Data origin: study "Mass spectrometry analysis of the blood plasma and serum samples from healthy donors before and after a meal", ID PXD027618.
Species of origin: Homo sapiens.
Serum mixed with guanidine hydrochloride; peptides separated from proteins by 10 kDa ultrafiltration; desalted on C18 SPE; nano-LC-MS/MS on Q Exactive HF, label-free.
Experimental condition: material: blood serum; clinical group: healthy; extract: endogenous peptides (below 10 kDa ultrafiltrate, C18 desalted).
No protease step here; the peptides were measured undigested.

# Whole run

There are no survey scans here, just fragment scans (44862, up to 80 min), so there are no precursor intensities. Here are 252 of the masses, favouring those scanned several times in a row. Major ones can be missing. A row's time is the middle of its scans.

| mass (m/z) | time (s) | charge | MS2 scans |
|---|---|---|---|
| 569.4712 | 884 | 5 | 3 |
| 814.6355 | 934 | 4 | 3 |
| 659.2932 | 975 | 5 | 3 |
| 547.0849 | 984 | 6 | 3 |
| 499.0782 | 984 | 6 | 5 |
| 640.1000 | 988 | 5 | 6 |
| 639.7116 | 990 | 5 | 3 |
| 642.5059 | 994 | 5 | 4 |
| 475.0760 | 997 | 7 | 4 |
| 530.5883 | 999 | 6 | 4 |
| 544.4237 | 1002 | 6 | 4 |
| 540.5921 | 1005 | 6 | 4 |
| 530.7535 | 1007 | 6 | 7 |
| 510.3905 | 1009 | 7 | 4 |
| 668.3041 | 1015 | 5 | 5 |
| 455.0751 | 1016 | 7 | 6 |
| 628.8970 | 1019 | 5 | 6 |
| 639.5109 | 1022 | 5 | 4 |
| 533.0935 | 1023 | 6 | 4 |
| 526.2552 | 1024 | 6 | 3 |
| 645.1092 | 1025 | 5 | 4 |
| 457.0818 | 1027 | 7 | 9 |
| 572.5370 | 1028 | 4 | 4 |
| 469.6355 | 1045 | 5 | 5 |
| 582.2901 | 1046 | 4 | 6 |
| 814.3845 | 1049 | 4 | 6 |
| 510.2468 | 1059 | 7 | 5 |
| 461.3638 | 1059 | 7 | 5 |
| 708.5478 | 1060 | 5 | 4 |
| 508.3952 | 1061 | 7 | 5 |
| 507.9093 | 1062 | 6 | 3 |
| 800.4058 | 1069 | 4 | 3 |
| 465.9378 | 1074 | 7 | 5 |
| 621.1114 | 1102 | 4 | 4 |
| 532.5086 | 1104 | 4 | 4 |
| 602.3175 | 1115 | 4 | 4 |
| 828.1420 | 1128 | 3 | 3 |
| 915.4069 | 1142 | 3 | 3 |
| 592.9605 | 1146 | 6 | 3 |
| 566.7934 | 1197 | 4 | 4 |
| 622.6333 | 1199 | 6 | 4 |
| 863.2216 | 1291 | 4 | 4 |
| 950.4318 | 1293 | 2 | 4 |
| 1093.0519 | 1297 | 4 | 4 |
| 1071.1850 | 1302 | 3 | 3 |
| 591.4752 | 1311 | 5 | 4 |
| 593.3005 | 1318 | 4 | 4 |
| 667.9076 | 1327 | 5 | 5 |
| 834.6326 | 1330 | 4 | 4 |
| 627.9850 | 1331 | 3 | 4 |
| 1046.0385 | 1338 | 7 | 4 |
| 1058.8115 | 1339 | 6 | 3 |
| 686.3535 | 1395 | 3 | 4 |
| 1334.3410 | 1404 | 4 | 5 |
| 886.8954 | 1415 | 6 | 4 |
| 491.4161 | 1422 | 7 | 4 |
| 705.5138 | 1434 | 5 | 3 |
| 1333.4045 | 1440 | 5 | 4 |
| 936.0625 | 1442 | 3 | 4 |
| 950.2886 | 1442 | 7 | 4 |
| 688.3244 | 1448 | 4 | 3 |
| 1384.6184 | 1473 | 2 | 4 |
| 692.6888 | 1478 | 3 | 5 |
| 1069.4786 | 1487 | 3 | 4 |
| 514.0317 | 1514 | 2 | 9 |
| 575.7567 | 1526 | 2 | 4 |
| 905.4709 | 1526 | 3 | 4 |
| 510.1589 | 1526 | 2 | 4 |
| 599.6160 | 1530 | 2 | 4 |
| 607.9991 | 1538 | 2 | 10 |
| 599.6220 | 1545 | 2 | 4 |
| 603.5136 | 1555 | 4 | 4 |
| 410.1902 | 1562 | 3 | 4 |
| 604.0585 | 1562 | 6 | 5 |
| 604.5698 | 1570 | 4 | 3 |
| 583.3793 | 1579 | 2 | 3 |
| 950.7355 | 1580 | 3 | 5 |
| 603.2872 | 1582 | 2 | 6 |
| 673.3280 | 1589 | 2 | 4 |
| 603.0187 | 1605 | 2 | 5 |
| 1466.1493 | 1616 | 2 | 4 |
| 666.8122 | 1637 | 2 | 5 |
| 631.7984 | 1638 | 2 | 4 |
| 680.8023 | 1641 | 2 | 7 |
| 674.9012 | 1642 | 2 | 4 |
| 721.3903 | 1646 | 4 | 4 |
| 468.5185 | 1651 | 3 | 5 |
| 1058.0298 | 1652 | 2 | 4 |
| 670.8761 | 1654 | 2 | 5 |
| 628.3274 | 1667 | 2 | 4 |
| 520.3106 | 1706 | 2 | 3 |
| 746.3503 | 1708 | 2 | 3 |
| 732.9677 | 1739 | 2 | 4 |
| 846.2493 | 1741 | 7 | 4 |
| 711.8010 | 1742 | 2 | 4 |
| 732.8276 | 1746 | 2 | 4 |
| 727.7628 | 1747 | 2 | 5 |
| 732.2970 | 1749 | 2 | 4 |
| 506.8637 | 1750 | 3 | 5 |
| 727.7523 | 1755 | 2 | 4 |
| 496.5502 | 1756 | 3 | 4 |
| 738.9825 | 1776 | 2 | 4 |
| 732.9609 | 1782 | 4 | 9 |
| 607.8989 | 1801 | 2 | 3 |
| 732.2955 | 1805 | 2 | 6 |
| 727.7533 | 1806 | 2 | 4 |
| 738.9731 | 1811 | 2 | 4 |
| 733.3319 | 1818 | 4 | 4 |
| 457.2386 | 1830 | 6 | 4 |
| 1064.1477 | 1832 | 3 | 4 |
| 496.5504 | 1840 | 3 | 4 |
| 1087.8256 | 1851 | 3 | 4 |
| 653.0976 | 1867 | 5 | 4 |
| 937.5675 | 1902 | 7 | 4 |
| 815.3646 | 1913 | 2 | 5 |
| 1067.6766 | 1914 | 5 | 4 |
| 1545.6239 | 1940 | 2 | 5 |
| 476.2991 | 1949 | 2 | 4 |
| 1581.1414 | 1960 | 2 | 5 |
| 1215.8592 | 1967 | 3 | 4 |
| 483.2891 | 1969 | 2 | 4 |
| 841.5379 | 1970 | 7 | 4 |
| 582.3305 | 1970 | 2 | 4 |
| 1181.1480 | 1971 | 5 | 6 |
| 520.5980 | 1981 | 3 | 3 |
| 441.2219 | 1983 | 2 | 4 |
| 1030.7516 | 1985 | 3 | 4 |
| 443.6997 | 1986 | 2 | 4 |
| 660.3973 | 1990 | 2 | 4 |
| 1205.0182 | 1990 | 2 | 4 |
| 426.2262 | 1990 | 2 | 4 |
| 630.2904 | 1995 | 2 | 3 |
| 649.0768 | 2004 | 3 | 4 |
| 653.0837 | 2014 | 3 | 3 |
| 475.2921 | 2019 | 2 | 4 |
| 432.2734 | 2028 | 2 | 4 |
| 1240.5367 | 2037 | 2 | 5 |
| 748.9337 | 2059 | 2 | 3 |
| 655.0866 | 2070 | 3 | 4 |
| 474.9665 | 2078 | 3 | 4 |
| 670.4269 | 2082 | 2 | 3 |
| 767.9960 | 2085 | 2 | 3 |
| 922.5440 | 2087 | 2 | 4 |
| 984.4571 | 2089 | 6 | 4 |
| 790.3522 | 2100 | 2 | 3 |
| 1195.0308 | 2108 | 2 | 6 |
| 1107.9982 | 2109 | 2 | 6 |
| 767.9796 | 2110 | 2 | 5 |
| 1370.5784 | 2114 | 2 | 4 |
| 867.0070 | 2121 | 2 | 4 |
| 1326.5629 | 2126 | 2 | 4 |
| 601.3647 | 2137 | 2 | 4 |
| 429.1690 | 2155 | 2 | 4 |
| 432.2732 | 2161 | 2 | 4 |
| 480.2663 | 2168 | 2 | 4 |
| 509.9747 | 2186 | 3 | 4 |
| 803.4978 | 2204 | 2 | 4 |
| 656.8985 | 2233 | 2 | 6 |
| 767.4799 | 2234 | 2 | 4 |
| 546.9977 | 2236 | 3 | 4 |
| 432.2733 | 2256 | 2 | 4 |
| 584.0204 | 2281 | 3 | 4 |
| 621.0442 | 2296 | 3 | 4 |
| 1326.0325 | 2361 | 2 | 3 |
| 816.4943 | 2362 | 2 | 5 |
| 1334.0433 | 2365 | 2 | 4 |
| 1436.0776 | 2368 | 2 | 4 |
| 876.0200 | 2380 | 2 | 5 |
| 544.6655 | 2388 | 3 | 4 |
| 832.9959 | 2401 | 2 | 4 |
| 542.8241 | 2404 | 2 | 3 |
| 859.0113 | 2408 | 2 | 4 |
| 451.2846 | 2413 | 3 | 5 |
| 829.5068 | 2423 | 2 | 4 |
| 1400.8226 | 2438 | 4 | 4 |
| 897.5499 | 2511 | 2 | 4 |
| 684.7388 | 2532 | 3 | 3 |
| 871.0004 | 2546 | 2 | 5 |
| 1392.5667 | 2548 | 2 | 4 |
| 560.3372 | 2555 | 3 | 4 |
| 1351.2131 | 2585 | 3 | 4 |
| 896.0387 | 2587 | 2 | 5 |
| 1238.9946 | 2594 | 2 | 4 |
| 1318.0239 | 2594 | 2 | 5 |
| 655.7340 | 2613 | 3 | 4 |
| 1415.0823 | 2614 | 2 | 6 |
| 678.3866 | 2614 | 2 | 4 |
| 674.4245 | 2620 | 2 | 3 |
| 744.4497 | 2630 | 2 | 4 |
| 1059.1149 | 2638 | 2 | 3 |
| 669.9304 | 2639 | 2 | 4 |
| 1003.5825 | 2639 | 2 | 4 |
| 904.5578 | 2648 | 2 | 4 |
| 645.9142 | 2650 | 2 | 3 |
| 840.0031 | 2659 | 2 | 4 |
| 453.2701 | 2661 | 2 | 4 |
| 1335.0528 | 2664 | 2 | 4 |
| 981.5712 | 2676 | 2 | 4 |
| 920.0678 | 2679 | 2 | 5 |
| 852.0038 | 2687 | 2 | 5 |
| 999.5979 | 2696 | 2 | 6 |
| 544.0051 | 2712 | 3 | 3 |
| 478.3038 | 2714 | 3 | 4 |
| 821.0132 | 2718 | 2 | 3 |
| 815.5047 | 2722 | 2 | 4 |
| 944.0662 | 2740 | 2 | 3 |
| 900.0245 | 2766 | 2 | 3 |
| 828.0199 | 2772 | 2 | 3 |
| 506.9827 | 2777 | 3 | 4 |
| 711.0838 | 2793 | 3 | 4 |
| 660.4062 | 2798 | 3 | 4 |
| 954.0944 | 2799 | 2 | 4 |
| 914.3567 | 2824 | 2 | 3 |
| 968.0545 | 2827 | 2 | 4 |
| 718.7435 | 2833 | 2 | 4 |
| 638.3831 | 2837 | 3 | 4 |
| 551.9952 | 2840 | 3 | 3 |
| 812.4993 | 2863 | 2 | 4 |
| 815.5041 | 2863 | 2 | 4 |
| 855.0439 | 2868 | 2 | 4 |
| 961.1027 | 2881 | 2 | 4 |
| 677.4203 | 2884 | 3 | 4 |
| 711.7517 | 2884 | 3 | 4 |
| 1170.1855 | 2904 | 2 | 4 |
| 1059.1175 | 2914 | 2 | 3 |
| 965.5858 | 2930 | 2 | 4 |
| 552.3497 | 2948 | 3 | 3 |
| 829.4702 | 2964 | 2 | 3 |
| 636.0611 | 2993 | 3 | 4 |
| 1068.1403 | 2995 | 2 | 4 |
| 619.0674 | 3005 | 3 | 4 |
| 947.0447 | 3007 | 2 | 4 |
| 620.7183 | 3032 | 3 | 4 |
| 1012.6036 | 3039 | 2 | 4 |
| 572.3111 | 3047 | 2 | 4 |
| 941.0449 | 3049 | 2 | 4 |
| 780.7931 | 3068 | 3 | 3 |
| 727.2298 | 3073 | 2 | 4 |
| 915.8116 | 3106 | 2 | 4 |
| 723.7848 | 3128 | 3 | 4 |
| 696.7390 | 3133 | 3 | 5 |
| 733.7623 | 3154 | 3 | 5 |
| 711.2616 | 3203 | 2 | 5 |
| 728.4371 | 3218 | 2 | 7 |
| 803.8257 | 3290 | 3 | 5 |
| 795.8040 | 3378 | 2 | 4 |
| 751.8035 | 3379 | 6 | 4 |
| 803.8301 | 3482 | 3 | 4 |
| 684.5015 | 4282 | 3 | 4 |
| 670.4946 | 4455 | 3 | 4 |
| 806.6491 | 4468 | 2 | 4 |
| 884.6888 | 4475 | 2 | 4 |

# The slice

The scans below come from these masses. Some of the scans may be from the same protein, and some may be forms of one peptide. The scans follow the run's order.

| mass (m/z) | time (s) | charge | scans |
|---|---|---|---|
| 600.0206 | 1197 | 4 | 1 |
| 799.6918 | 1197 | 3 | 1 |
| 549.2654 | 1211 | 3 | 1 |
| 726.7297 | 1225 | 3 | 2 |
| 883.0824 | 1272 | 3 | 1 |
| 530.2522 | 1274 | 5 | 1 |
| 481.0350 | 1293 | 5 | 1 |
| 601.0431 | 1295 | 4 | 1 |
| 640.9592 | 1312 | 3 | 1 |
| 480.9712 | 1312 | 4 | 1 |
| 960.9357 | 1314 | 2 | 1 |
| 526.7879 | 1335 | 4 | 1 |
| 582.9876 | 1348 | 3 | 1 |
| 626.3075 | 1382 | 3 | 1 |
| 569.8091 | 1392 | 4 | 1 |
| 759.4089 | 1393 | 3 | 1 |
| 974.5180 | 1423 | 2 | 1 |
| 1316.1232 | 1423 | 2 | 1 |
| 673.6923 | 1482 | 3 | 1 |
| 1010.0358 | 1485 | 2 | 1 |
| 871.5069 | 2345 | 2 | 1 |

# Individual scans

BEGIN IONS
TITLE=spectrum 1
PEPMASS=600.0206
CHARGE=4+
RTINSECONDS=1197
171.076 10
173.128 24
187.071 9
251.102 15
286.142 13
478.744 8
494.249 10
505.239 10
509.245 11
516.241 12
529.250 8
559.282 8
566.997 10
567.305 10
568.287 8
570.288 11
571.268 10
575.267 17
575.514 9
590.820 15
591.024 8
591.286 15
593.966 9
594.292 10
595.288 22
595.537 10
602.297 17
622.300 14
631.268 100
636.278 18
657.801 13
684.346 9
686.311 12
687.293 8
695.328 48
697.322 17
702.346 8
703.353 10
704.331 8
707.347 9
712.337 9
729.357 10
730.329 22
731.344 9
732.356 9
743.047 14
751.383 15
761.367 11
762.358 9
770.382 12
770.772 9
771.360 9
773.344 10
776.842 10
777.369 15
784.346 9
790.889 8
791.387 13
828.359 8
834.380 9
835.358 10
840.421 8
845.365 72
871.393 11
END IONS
Peptide matches:
- RETEDVDYGETDFHKQDGKAG (high)
From: Transmembrane protein 40 (TMEM40, Q8WWA1)
Fragment annotation: y9++ at 494.249, int. HKQD at 509.245, b4+ at 516.241, y6+ at 575.267, y11++ at 602.297, b5+ at 631.268, y12-H2O++ at 657.801, y13-H2O++ at 686.311, y13++ at 695.328, b6-H2O+ at 712.337, b6+ at 730.329, y14++ at 776.842, y15++ at 834.380, y8+ at 840.421, b7+ at 845.365

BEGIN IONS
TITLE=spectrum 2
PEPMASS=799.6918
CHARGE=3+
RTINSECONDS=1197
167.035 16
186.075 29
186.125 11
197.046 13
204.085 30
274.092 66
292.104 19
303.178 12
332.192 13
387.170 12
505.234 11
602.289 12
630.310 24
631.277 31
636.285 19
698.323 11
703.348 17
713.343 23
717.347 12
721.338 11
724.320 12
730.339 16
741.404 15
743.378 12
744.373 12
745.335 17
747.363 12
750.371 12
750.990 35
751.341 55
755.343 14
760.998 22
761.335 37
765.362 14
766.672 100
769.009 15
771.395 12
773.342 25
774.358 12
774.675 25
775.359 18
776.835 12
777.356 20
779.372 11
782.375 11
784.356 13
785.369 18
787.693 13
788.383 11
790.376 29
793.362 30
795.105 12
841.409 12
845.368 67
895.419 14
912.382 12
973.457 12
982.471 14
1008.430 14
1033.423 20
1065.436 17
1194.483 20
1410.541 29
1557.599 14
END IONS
Same neutral mass as scan 1, in a different charge state and at about the same time. The peaks in common include that scan's b5+, b6+, b7+ and y11++.
Peptide matches:
- RETEDVDYGETDFHKQDGKAG (high)
From: Transmembrane protein 40 (TMEM40, Q8WWA1)
Fragment annotation: y4+ at 332.192, y11++ at 602.289, b5+ at 631.277, b6+ at 730.339, b7+ at 845.368, b8+ at 1008.430, b17++ at 1033.423, b9+ at 1065.436, b10+ at 1194.483, b12+ at 1410.541

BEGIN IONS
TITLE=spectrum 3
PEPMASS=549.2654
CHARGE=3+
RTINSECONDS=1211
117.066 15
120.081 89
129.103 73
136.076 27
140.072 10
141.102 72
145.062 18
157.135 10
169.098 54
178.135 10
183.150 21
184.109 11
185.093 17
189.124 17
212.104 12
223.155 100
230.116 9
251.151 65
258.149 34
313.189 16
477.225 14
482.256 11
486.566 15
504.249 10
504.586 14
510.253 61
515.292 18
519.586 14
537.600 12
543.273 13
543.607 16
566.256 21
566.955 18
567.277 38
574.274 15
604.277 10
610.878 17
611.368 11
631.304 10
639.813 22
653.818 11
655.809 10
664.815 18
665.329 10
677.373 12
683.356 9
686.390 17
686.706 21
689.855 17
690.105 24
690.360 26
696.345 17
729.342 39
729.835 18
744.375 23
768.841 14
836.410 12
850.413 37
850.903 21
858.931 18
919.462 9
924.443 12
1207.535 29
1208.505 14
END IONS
Peptide matches:
- HIAEDADRKYEEVA (high)
From: Tropomyosin alpha-1 chain (TPM1, P09493)
Fragment annotation: immonium Y at 136.076, y2+ at 189.124, a2+ at 223.155, b2+ at 251.151, b9-NH3++ at 510.253, b5+ at 566.256, b11-H2O++ at 655.809, b11++ at 664.815, b12++ at 729.342

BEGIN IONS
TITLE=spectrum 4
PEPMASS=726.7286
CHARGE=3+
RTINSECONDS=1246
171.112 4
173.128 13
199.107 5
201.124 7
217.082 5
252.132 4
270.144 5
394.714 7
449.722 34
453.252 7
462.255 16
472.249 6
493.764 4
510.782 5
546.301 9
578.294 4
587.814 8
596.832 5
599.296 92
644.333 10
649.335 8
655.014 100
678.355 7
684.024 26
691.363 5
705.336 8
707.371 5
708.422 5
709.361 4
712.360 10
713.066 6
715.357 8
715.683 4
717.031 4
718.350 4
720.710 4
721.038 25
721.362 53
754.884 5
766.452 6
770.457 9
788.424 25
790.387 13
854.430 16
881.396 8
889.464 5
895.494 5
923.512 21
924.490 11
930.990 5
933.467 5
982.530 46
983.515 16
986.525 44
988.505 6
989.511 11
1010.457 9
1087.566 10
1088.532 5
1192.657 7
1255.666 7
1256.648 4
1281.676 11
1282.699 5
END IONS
Peptide matches:
- TVLTRHSQPATPTPLQSRTS (very high)
From: PDZ and LIM domain protein 7 (PDLIM7, Q9NR12)
Fragment annotation: a2+ at 173.128, b2+ at 201.124, int. PAT-H2O at 252.132, int. PAT at 270.144, y7++ at 394.714, b8-H2O++ at 453.252, b8++ at 462.255, y9++ at 493.764, b9++ at 510.782, b10++ at 546.301, y5+ at 578.294, b11-H2O++ at 587.814, b11++ at 596.832, y6+ at 691.363, b6+ at 708.422, prec-H2O+++ at 720.710, prec-NH3+++ at 721.038, y7+ at 788.424, y8+ at 889.464, b8+ at 923.512, y17-NH3++ at 924.490, y9+ at 986.525, y18++ at 989.511, y10+ at 1087.566, b11+ at 1192.657, y12+ at 1255.666

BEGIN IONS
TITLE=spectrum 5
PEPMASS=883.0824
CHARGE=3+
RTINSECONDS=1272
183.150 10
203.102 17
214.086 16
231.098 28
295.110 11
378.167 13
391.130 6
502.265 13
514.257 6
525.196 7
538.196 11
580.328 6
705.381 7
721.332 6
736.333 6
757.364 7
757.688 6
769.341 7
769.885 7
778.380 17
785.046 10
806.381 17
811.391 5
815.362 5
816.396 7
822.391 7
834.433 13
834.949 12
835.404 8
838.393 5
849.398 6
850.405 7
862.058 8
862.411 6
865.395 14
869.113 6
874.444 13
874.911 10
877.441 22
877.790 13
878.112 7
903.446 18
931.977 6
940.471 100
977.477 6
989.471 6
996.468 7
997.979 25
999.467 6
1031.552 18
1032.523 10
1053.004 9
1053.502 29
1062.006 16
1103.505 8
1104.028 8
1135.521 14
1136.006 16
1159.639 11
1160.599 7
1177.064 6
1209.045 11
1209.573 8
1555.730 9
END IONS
Peptide matches:
- TEFM(+15.99)QDPDEEHLKKSSQVPRTE (high)
From: PDZ and LIM domain protein 7 (PDLIM7, Q9NR12)
Fragment annotation: a2+ at 203.102, b2+ at 231.098, int. FM(+15.99) at 295.110, b3+ at 378.167, y4+ at 502.265, b4+ at 525.196, int. FM(+15.99)QD at 538.196, y10++ at 580.328, y12++ at 705.381, y20+++ at 806.381, y14++ at 834.433, y21+++ at 849.398, y8+ at 903.446, y16-NH3++ at 931.977, y16++ at 940.471, y17-NH3++ at 989.471, y17++ at 997.979, y9+ at 1031.552, y18-H2O++ at 1053.004, y18-NH3++ at 1053.502, y18++ at 1062.006, y19++ at 1135.521, y10+ at 1159.639, y20-CH4SO++ at 1177.064, y20++ at 1209.045

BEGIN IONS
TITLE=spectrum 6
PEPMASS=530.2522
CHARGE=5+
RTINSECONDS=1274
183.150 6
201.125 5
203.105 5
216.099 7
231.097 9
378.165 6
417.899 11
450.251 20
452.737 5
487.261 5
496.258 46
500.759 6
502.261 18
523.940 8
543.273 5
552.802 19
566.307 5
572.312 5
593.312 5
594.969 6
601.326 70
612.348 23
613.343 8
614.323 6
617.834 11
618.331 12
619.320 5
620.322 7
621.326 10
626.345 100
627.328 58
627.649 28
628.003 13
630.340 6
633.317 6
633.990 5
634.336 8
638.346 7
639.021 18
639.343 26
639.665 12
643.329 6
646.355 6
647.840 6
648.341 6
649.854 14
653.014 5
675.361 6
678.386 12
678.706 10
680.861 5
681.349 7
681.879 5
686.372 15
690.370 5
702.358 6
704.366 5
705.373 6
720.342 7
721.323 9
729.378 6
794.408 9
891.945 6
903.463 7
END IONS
Same neutral mass as scan 5, in a different charge state and at about the same time. The peaks in common include scan 5's b2+, b3+, y4+ and y8+.
Peptide matches:
- TEFM(+15.99)QDPDEEHLKKSSQVPRTE (high)
From: PDZ and LIM domain protein 7 (PDLIM7, Q9NR12)
Fragment annotation: y3++ at 203.105, b2+ at 231.097, b3+ at 378.165, y4+ at 502.261, y15+++ at 594.969, y5+ at 601.326, y16+++ at 627.328, y6+ at 729.378, y15++ at 891.945, y8+ at 903.463

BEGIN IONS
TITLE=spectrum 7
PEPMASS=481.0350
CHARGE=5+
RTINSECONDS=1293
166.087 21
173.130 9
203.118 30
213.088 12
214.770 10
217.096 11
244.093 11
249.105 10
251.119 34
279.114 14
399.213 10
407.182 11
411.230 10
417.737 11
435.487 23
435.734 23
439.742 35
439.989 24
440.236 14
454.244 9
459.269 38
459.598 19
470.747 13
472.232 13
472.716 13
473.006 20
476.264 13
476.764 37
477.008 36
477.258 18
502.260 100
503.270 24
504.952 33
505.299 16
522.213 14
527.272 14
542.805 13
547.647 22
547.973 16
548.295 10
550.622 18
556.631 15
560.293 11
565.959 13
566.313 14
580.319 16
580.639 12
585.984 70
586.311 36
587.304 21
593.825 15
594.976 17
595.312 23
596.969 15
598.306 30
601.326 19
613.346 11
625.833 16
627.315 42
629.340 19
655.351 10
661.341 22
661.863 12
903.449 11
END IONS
Against scan 6, this peptide measures about 246.09 Da lighter. The peaks in common include scan 6's y4+, y5+, y8+, y15+++ and y16+++.
Peptide matches:
- FMQDPDEEHLKKSSQVPRTE (very high)
From: PDZ and LIM domain protein 7 (PDLIM7, Q9NR12)
Fragment annotation: y2+ at 249.105, a2+ at 251.119, b2+ at 279.114, b3+ at 407.182, y4+ at 502.260, y14+++ at 556.631, y10++ at 580.319, y15+++ at 594.976, y15+++ isotope at 595.312, y5+ at 601.326, y16+++ at 627.315, y8+ at 903.449

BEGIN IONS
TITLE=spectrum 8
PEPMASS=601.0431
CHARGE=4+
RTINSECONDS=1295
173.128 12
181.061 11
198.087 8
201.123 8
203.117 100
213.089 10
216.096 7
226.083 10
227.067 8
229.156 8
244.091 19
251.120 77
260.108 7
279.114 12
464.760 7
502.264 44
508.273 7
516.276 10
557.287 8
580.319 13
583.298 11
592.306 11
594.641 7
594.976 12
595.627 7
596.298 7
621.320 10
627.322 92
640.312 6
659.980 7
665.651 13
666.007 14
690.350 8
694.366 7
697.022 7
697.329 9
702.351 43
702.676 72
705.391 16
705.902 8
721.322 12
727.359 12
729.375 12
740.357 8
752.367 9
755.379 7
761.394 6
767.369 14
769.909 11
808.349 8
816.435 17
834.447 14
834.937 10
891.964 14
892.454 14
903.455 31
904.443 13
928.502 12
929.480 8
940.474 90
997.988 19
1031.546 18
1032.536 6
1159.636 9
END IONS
Same neutral mass as scan 7, in a different charge state and at about the same time. Shared peaks include that scan's b2+, y4+, y8+, y10++, y15+++ and y16+++.
Peptide matches:
- FMQDPDEEHLKKSSQVPRTE (very high)
From: PDZ and LIM domain protein 7 (PDLIM7, Q9NR12)
Fragment annotation: int. SQ-H2O at 198.087, int. SQ at 216.096, int. QD at 244.091, a2+ at 251.120, b2+ at 279.114, y4+ at 502.264, y9++ at 516.276, y10++ at 580.319, y15+++ at 594.976, y16+++ at 627.322, y17+++ at 665.651, y12++ at 705.391, y6+ at 729.375, y13-NH3++ at 761.394, y13++ at 769.909, y7+ at 816.435, y14++ at 834.447, y15++ at 891.964, y8+ at 903.455, y16++ at 940.474, y17++ at 997.988, y9+ at 1031.546, y10+ at 1159.636

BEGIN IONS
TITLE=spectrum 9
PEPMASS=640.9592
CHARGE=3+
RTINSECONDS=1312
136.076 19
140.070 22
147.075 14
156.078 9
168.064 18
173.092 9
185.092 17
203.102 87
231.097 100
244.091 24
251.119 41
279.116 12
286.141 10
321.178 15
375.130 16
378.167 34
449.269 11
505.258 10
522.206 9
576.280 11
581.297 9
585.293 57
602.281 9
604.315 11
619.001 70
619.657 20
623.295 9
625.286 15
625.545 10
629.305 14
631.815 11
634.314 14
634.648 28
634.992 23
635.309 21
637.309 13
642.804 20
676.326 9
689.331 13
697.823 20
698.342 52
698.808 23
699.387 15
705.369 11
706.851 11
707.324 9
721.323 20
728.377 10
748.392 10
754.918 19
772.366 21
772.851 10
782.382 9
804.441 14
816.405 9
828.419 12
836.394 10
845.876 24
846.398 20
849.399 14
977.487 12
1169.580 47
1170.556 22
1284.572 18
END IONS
Compared with scan 5, the neutral mass is about 726.37 Da lighter. Recurring here: scan 5's b2+ and b3+. Shifted by that mass, divided by the ion's charge: that scan's y20++ to 845.876 (y14++ here).
Peptide matches:
- TEFMQDPDEEHLKKSS (high)
From: PDZ and LIM domain protein 7 (PDLIM7, Q9NR12)
Fragment annotation: a2+ at 203.102, b2+ at 231.097, y3+ at 321.178, int. MQD at 375.130, b3+ at 378.167, y4+ at 449.269, y10-H2O++ at 576.280, y10++ at 585.293, y11++ at 642.804, y12-H2O++ at 697.823, y13++ at 772.366, y14++ at 845.876, y10+ at 1169.580

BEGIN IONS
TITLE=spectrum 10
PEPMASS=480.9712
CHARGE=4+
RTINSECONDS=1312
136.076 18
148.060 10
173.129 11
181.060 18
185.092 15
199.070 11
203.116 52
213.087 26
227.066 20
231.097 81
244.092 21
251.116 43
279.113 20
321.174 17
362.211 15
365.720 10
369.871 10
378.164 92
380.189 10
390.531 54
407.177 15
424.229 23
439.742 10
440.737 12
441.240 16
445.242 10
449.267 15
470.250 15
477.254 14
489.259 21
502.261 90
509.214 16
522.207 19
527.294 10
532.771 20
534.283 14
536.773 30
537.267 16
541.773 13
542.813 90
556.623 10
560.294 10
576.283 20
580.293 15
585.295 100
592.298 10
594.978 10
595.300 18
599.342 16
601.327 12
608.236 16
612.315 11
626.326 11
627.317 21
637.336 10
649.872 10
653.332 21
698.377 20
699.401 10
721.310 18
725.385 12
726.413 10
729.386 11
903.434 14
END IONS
Same neutral mass as scan 9, in a different charge state and at about the same time. Shared peaks include scan 9's b2+, b3+, y3+, y4+ and y10++.
Peptide matches:
- TEFMQDPDEEHLKKSS (very high)
From: PDZ and LIM domain protein 7 (PDLIM7, Q9NR12)
Fragment annotation: b2-H2O+ at 213.087, b2+ at 231.097, y3+ at 321.174, b3+ at 378.164, int. EHL at 380.189, y10+++ at 390.531, y4+ at 449.267, y8-H2O++ at 470.250, b4+ at 509.214, y9++ at 536.773, y10-H2O++ at 576.283, y10++ at 585.295, y6+ at 699.401, int. PDEEHL at 721.310

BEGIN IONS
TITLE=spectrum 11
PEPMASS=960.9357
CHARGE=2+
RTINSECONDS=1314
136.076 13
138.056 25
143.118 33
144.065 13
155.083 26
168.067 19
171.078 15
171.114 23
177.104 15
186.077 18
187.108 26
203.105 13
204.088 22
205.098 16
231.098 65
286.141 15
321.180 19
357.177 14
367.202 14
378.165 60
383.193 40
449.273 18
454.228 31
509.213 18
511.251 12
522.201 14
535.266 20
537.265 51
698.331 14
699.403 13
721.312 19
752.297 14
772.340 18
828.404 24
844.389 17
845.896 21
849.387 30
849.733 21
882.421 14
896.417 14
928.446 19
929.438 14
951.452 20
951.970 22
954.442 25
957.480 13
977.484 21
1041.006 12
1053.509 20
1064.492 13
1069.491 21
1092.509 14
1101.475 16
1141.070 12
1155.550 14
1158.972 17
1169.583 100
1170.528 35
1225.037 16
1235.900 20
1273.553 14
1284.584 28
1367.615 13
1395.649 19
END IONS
The same neutral mass as scan 9, at another charge and at about the same time. Shared peaks include that scan's b2+, b3+, y3+, y4+ and y10+.
Peptide matches:
- TEFMQDPDEEHLKKSS (very high)
From: PDZ and LIM domain protein 7 (PDLIM7, Q9NR12)
Fragment annotation: a2+ at 203.105, b2+ at 231.098, y3+ at 321.180, b3+ at 378.165, y4+ at 449.273, b4+ at 509.213, int. FMQD at 522.201, y12-NH3++ at 698.331, y6+ at 699.403, int. PDEEHL at 721.312, b6+ at 752.297, y14++ at 845.896, y10+ at 1169.583, y11+ at 1284.584, y12-NH3+ at 1395.649

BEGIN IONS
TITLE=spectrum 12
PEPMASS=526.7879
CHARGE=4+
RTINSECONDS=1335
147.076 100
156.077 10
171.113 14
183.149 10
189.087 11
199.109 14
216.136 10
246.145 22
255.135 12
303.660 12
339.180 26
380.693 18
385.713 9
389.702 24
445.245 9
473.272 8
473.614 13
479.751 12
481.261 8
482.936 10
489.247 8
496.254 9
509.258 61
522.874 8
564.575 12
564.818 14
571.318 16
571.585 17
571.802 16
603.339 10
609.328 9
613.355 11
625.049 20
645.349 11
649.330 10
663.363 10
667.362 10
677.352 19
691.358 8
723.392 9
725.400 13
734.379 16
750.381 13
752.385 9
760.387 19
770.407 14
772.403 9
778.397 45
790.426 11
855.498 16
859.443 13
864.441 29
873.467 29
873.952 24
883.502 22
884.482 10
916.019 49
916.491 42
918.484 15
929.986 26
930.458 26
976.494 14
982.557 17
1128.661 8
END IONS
Peptide matches:
- RHSQPATPTPLQSRTSIVQ (very high)
From: PDZ and LIM domain protein 7 (PDLIM7, Q9NR12)
Fragment annotation: y1+ at 147.076, int. TP-CO at 171.113, int. TS at 189.087, int. TP at 199.109, y2+ at 246.145, b4++ at 255.135, b5++ at 303.660, b6++ at 339.180, b7-H2O++ at 380.693, b7++ at 389.702, b9-H2O++ at 479.751, a4+ at 481.261, b4+ at 509.258, y10++ at 564.818, b12-NH3++ at 649.330, b6+ at 677.352, b7-H2O+ at 760.387, b14-H2O++ at 770.407, b7+ at 778.397, y7+ at 790.426, b16-H2O++ at 864.441, b16++ at 873.467, y8+ at 918.484, b17++ at 929.986, b9+ at 976.494

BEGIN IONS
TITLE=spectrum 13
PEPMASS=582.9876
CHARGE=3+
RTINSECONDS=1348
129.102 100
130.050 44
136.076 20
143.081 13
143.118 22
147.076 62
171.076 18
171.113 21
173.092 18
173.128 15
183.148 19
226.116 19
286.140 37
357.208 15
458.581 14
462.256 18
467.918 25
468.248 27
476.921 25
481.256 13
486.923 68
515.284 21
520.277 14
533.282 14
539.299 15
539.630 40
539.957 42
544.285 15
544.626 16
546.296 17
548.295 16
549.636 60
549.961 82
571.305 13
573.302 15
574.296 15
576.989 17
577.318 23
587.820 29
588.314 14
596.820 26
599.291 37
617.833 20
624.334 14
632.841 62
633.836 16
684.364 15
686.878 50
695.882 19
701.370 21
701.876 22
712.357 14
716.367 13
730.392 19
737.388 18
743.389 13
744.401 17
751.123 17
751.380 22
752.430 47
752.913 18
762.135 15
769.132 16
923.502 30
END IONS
Against scan 4, the neutral mass is about 431.22 Da lighter. Recurring here: scan 4's b8+, b8++, b10++ and b11++. Moved by the same mass: scan 4's y5+ to 147.076 (y1+ here), y7+ to 357.208 (y3+ here).
Peptide matches:
- TVLTRHSQPATPTPLQ (high)
From: PDZ and LIM domain protein 7 (PDLIM7, Q9NR12)
Fragment annotation: y1-NH3+ at 130.050, y1+ at 147.076, a2+ at 173.128, y3+ at 357.208, b8++ at 462.256, int. PATPT at 468.248, b10++ at 546.296, prec-H2O+++ at 576.989, prec-NH3+++ at 577.318, b11-H2O++ at 587.820, b11-NH3++ at 588.314, b11++ at 596.820, b13-H2O++ at 686.878, b13++ at 695.882, b14++ at 744.401, b8+ at 923.502

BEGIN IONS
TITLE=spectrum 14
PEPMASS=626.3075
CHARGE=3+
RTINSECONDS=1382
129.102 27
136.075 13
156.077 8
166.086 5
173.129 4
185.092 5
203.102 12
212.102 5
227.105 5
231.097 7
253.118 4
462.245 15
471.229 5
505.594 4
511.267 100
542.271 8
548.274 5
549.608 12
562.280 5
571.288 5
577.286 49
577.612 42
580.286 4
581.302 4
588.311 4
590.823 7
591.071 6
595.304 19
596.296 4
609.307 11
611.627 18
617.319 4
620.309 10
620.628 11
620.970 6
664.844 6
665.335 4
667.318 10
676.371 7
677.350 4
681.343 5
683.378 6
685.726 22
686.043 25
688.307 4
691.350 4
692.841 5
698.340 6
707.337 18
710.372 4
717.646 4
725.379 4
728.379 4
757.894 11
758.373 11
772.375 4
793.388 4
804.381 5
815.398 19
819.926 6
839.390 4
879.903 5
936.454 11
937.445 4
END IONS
Peptide matches:
- TEDWRPRPGTGQSRSF (very high)
From: PDZ and LIM domain protein 7 (PDLIM7, Q9NR12)
Fragment annotation: y1+ at 166.086, a2+ at 203.102, b2+ at 231.097, y2+ at 253.118, b7++ at 471.229, y13+++ at 511.267, b9++ at 548.274, y14+++ at 549.608, y11++ at 595.304, prec-H2O+++ at 620.309, prec-NH3+++ at 620.628, y12-NH3++ at 664.844, y6+ at 681.343, b5+ at 688.307, y13-NH3++ at 757.894, b14-NH3++ at 804.381, y14-NH3++ at 815.398, y8+ at 839.390, y15-NH3++ at 879.903, y9+ at 936.454

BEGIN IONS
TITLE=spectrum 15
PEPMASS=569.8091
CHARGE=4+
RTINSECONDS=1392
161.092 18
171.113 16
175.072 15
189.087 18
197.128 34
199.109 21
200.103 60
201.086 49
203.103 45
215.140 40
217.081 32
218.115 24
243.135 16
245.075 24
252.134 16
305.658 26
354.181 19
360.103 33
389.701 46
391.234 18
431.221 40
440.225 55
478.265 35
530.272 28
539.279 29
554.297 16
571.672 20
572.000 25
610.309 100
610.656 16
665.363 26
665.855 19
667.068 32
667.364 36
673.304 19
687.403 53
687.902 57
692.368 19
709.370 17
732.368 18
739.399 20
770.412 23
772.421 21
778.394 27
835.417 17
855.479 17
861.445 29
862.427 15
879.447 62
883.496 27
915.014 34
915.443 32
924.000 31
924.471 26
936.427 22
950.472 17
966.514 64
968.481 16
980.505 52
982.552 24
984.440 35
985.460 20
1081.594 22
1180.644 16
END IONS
Peptide matches:
- TRHSQPATPTPLQSRTSIVQA (high)
From: PDZ and LIM domain protein 7 (PDLIM7, Q9NR12)
Fragment annotation: y2-H2O+ at 200.103, y2-NH3+ at 201.086, y2+ at 218.115, b5++ at 305.658, b6++ at 354.181, b7++ at 389.701, b8-H2O++ at 431.221, b8++ at 440.225, b10-H2O++ at 530.272, b10++ at 539.279, b5+ at 610.309, b7+ at 778.394, b8-H2O+ at 861.445, b8-NH3+ at 862.427, b8+ at 879.447, b18++ at 980.505

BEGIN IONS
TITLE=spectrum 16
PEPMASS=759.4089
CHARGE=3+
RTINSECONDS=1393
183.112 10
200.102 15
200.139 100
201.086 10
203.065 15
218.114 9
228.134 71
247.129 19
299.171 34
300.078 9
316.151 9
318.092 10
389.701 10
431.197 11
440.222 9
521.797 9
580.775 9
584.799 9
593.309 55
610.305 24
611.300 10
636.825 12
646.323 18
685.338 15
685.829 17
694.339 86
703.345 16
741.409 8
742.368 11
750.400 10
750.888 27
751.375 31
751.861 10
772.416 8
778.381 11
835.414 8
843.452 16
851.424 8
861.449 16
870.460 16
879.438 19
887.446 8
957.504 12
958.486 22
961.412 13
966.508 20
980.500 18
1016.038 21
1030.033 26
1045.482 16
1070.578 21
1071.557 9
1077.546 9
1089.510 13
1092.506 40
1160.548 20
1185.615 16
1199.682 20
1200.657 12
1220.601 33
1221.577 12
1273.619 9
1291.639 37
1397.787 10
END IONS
The same neutral mass as scan 15, in a different charge state and at about the same time. Shared peaks include scan 15's b5+, b7+, b7++, b8+, b8++ and y2+.
Peptide matches:
- TRHSQPATPTPLQSRTSIVQA (high)
From: PDZ and LIM domain protein 7 (PDLIM7, Q9NR12)
Fragment annotation: y2-H2O+ at 200.102, y2-NH3+ at 201.086, y2+ at 218.114, y3-H2O+ at 299.171, b7++ at 389.701, b8++ at 440.222, b5+ at 610.305, y14-NH3++ at 741.409, a7+ at 750.400, b7+ at 778.381, y8-H2O+ at 843.452, b8-H2O+ at 861.449, b8+ at 879.438, b9-H2O+ at 958.486, b10+ at 1077.546, y11+ at 1199.682, y13+ at 1397.787

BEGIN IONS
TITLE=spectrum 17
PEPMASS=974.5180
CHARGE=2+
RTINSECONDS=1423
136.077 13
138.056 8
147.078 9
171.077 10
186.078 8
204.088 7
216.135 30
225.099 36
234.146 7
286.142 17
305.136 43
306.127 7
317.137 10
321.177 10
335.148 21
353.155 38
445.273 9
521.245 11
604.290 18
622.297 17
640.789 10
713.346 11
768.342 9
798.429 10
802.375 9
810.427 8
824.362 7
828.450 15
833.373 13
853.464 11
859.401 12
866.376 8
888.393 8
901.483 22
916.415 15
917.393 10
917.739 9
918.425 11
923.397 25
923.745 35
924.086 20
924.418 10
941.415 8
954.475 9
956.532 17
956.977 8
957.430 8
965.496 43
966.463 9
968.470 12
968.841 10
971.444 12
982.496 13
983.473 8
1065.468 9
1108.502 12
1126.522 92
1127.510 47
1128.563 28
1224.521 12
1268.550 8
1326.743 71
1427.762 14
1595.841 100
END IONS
Against scan 12, this peptide measures about 156.10 Da lighter. Recurring here: scan 12's y1+. Shifted by that mass: that scan's b4+ to 353.155 (b3+ here), b6+ to 521.245 (b5+ here), b7+ to 622.297 (b6+ here).
Peptide matches:
- HSQPATPTPLQSRTSIVQ (high)
From: PDZ and LIM domain protein 7 (PDLIM7, Q9NR12)
Fragment annotation: y1+ at 147.078, b2+ at 225.099, b3-H2O+ at 335.148, b3+ at 353.155, b5+ at 521.245, b6-H2O+ at 604.290, b6+ at 622.297, y15++ at 798.429, b8-H2O+ at 802.375, y16-H2O++ at 853.464, b17++ at 901.483, prec-H2O++ at 965.496, y12+ at 1326.743, y13+ at 1427.762

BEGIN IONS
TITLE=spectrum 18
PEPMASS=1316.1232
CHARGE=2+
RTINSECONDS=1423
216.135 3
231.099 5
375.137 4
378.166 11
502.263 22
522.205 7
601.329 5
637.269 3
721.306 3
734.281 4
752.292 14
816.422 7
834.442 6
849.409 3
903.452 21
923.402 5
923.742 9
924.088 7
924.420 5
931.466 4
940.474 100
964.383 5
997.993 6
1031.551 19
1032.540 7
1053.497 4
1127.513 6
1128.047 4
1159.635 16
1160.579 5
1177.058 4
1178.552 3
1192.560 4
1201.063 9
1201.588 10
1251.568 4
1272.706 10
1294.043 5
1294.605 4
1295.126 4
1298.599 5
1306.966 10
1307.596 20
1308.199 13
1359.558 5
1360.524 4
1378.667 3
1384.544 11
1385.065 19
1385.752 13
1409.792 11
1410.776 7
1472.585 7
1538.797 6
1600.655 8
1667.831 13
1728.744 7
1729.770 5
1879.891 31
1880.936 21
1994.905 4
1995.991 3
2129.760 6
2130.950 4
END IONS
Against scan 6, the neutral mass is about 15.99 Da lighter. Shared peaks include scan 6's b2+, b3+, y4+, y5+ and y8+.
Peptide matches:
- TEFMQDPDEEHLKKSSQVPRTE (very high)
From: PDZ and LIM domain protein 7 (PDLIM7, Q9NR12)
Fragment annotation: int. KS at 216.135, b2+ at 231.099, b3+ at 378.166, y4+ at 502.263, int. FMQD at 522.205, y5+ at 601.329, b5+ at 637.269, b6-H2O+ at 734.281, b6+ at 752.292, y7+ at 816.422, y14++ at 834.442, y8+ at 903.452, y16-H2O++ at 931.466, y16++ at 940.474, b8+ at 964.383, y17++ at 997.993, y9+ at 1031.551, y18-NH3++ at 1053.497, y10+ at 1159.635, y20-NH3++ at 1192.560, y20++ at 1201.063, y11+ at 1272.706, prec-NH3++ at 1307.596, y12+ at 1409.792, b12+ at 1472.585

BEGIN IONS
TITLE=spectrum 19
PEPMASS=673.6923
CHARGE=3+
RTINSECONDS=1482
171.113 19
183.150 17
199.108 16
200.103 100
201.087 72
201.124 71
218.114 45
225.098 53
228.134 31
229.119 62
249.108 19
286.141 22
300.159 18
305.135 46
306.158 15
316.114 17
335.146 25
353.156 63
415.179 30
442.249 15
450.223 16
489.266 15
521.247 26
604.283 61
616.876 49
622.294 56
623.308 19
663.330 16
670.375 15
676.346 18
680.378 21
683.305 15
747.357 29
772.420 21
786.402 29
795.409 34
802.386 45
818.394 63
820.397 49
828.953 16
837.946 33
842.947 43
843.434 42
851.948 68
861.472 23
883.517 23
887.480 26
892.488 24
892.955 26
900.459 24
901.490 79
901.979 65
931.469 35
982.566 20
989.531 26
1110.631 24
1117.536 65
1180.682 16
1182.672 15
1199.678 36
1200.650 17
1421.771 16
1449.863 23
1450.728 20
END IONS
Against scan 17, this peptide measures about 71.03 Da heavier. Shared peaks include that scan's b2+, b3+, b5+, b6+ and b17++. Shifted by that mass: scan 17's y1+ to 218.114 (y2+ here).
Peptide matches:
- HSQPATPTPLQSRTSIVQA (very high)
From: PDZ and LIM domain protein 7 (PDLIM7, Q9NR12)
Fragment annotation: int. TP-CO at 171.113, int. TP at 199.108, y2-H2O+ at 200.103, y2-NH3+ at 201.087, int. SI at 201.124, y2+ at 218.114, b2+ at 225.098, int. VQ at 228.134, y3-NH3+ at 300.159, b3-H2O+ at 335.146, b3+ at 353.156, b9-H2O++ at 450.223, b5+ at 521.247, b6-H2O+ at 604.283, b6+ at 622.294, b12++ at 623.308, b15-H2O++ at 786.402, b15++ at 795.409, b8-H2O+ at 802.386, b8+ at 820.397, b16-H2O++ at 842.947, b16-NH3++ at 843.434, b16++ at 851.948, y8+ at 861.472, b17-H2O++ at 892.488, b17-NH3++ at 892.955, b17++ at 901.490, y9+ at 989.531, y11+ at 1199.678

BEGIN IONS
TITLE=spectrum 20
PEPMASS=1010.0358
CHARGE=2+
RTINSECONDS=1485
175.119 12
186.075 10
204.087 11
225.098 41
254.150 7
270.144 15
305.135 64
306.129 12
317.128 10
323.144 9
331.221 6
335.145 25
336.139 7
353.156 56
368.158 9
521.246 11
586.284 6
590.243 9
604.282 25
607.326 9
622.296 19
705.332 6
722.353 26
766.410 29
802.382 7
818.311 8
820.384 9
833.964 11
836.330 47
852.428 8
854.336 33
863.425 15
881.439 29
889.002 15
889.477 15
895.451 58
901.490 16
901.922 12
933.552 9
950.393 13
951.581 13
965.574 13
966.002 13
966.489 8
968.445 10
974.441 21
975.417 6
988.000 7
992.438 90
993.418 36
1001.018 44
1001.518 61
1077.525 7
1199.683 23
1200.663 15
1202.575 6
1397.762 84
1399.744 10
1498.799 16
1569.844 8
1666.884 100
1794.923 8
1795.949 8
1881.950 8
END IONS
The same neutral mass as scan 19, at another charge and at about the same time. Recurring here: scan 19's b2+, b3+, b5+, b6+, b8+, b17++ and y11+.
Peptide matches:
- HSQPATPTPLQSRTSIVQA (high)
From: PDZ and LIM domain protein 7 (PDLIM7, Q9NR12)
Fragment annotation: b2+ at 225.098, int. PAT at 270.144, b3-H2O+ at 335.145, b3+ at 353.156, b5+ at 521.246, b6-H2O+ at 604.282, b6+ at 622.296, b8-H2O+ at 802.382, b8+ at 820.384, y16++ at 833.964, y17-NH3++ at 889.477, b17++ at 901.490, prec-H2O++ at 1001.018, prec-NH3++ at 1001.518, y11+ at 1199.683, y13+ at 1397.762, y14+ at 1498.799, y15+ at 1569.844, y16+ at 1666.884

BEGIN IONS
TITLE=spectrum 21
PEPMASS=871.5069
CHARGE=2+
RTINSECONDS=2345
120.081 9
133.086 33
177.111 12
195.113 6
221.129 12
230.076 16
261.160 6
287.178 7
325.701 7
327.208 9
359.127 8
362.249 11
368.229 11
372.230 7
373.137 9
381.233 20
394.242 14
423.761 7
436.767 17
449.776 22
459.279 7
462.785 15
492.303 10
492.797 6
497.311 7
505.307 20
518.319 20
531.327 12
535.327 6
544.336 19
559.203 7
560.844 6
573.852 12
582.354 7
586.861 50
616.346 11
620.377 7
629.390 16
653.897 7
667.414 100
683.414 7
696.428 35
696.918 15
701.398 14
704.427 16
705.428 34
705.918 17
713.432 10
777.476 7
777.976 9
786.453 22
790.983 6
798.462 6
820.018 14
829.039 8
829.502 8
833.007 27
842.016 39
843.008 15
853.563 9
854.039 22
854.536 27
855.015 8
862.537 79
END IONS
Peptide matches: unidentified

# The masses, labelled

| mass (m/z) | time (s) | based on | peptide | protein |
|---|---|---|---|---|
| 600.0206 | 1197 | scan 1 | RETEDVDYGETDFHKQDGKAG | TMEM40 |
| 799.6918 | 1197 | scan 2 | RETEDVDYGETDFHKQDGKAG | TMEM40 |
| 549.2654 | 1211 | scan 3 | HIAEDADRKYEEVA | TPM1 |
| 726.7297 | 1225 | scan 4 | TVLTRHSQPATPTPLQSRTS | PDLIM7 |
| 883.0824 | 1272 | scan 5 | TEFM(+15.99)QDPDEEHLKKSSQVPRTE | PDLIM7 |
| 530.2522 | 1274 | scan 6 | TEFM(+15.99)QDPDEEHLKKSSQVPRTE | PDLIM7 |
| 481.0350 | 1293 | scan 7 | FMQDPDEEHLKKSSQVPRTE | PDLIM7 |
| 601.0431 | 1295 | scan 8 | FMQDPDEEHLKKSSQVPRTE | PDLIM7 |
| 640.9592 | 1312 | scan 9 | TEFMQDPDEEHLKKSS | PDLIM7 |
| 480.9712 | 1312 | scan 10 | TEFMQDPDEEHLKKSS | PDLIM7 |
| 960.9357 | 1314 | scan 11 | TEFMQDPDEEHLKKSS | PDLIM7 |
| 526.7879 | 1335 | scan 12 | RHSQPATPTPLQSRTSIVQ | PDLIM7 |
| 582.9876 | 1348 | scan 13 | TVLTRHSQPATPTPLQ | PDLIM7 |
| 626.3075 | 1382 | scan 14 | TEDWRPRPGTGQSRSF | PDLIM7 |
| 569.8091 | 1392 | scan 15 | TRHSQPATPTPLQSRTSIVQA | PDLIM7 |
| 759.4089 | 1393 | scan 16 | TRHSQPATPTPLQSRTSIVQA | PDLIM7 |
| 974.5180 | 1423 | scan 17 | HSQPATPTPLQSRTSIVQ | PDLIM7 |
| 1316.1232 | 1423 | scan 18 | TEFMQDPDEEHLKKSSQVPRTE | PDLIM7 |
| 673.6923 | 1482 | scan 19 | HSQPATPTPLQSRTSIVQA | PDLIM7 |
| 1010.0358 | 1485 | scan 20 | HSQPATPTPLQSRTSIVQA | PDLIM7 |
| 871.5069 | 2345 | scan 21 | not assigned | - |

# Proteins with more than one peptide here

- Scans 4, 5, 6, 7, 8, 9, 10, 11, 12, 13, 14, 15, 16, 17, 18, 19 and 20: 10 peptides of PDZ and LIM domain protein 7 (PDLIM7, Q9NR12). These scans cover residues 152-167, 176-197 and 241-264 of its 457 residues.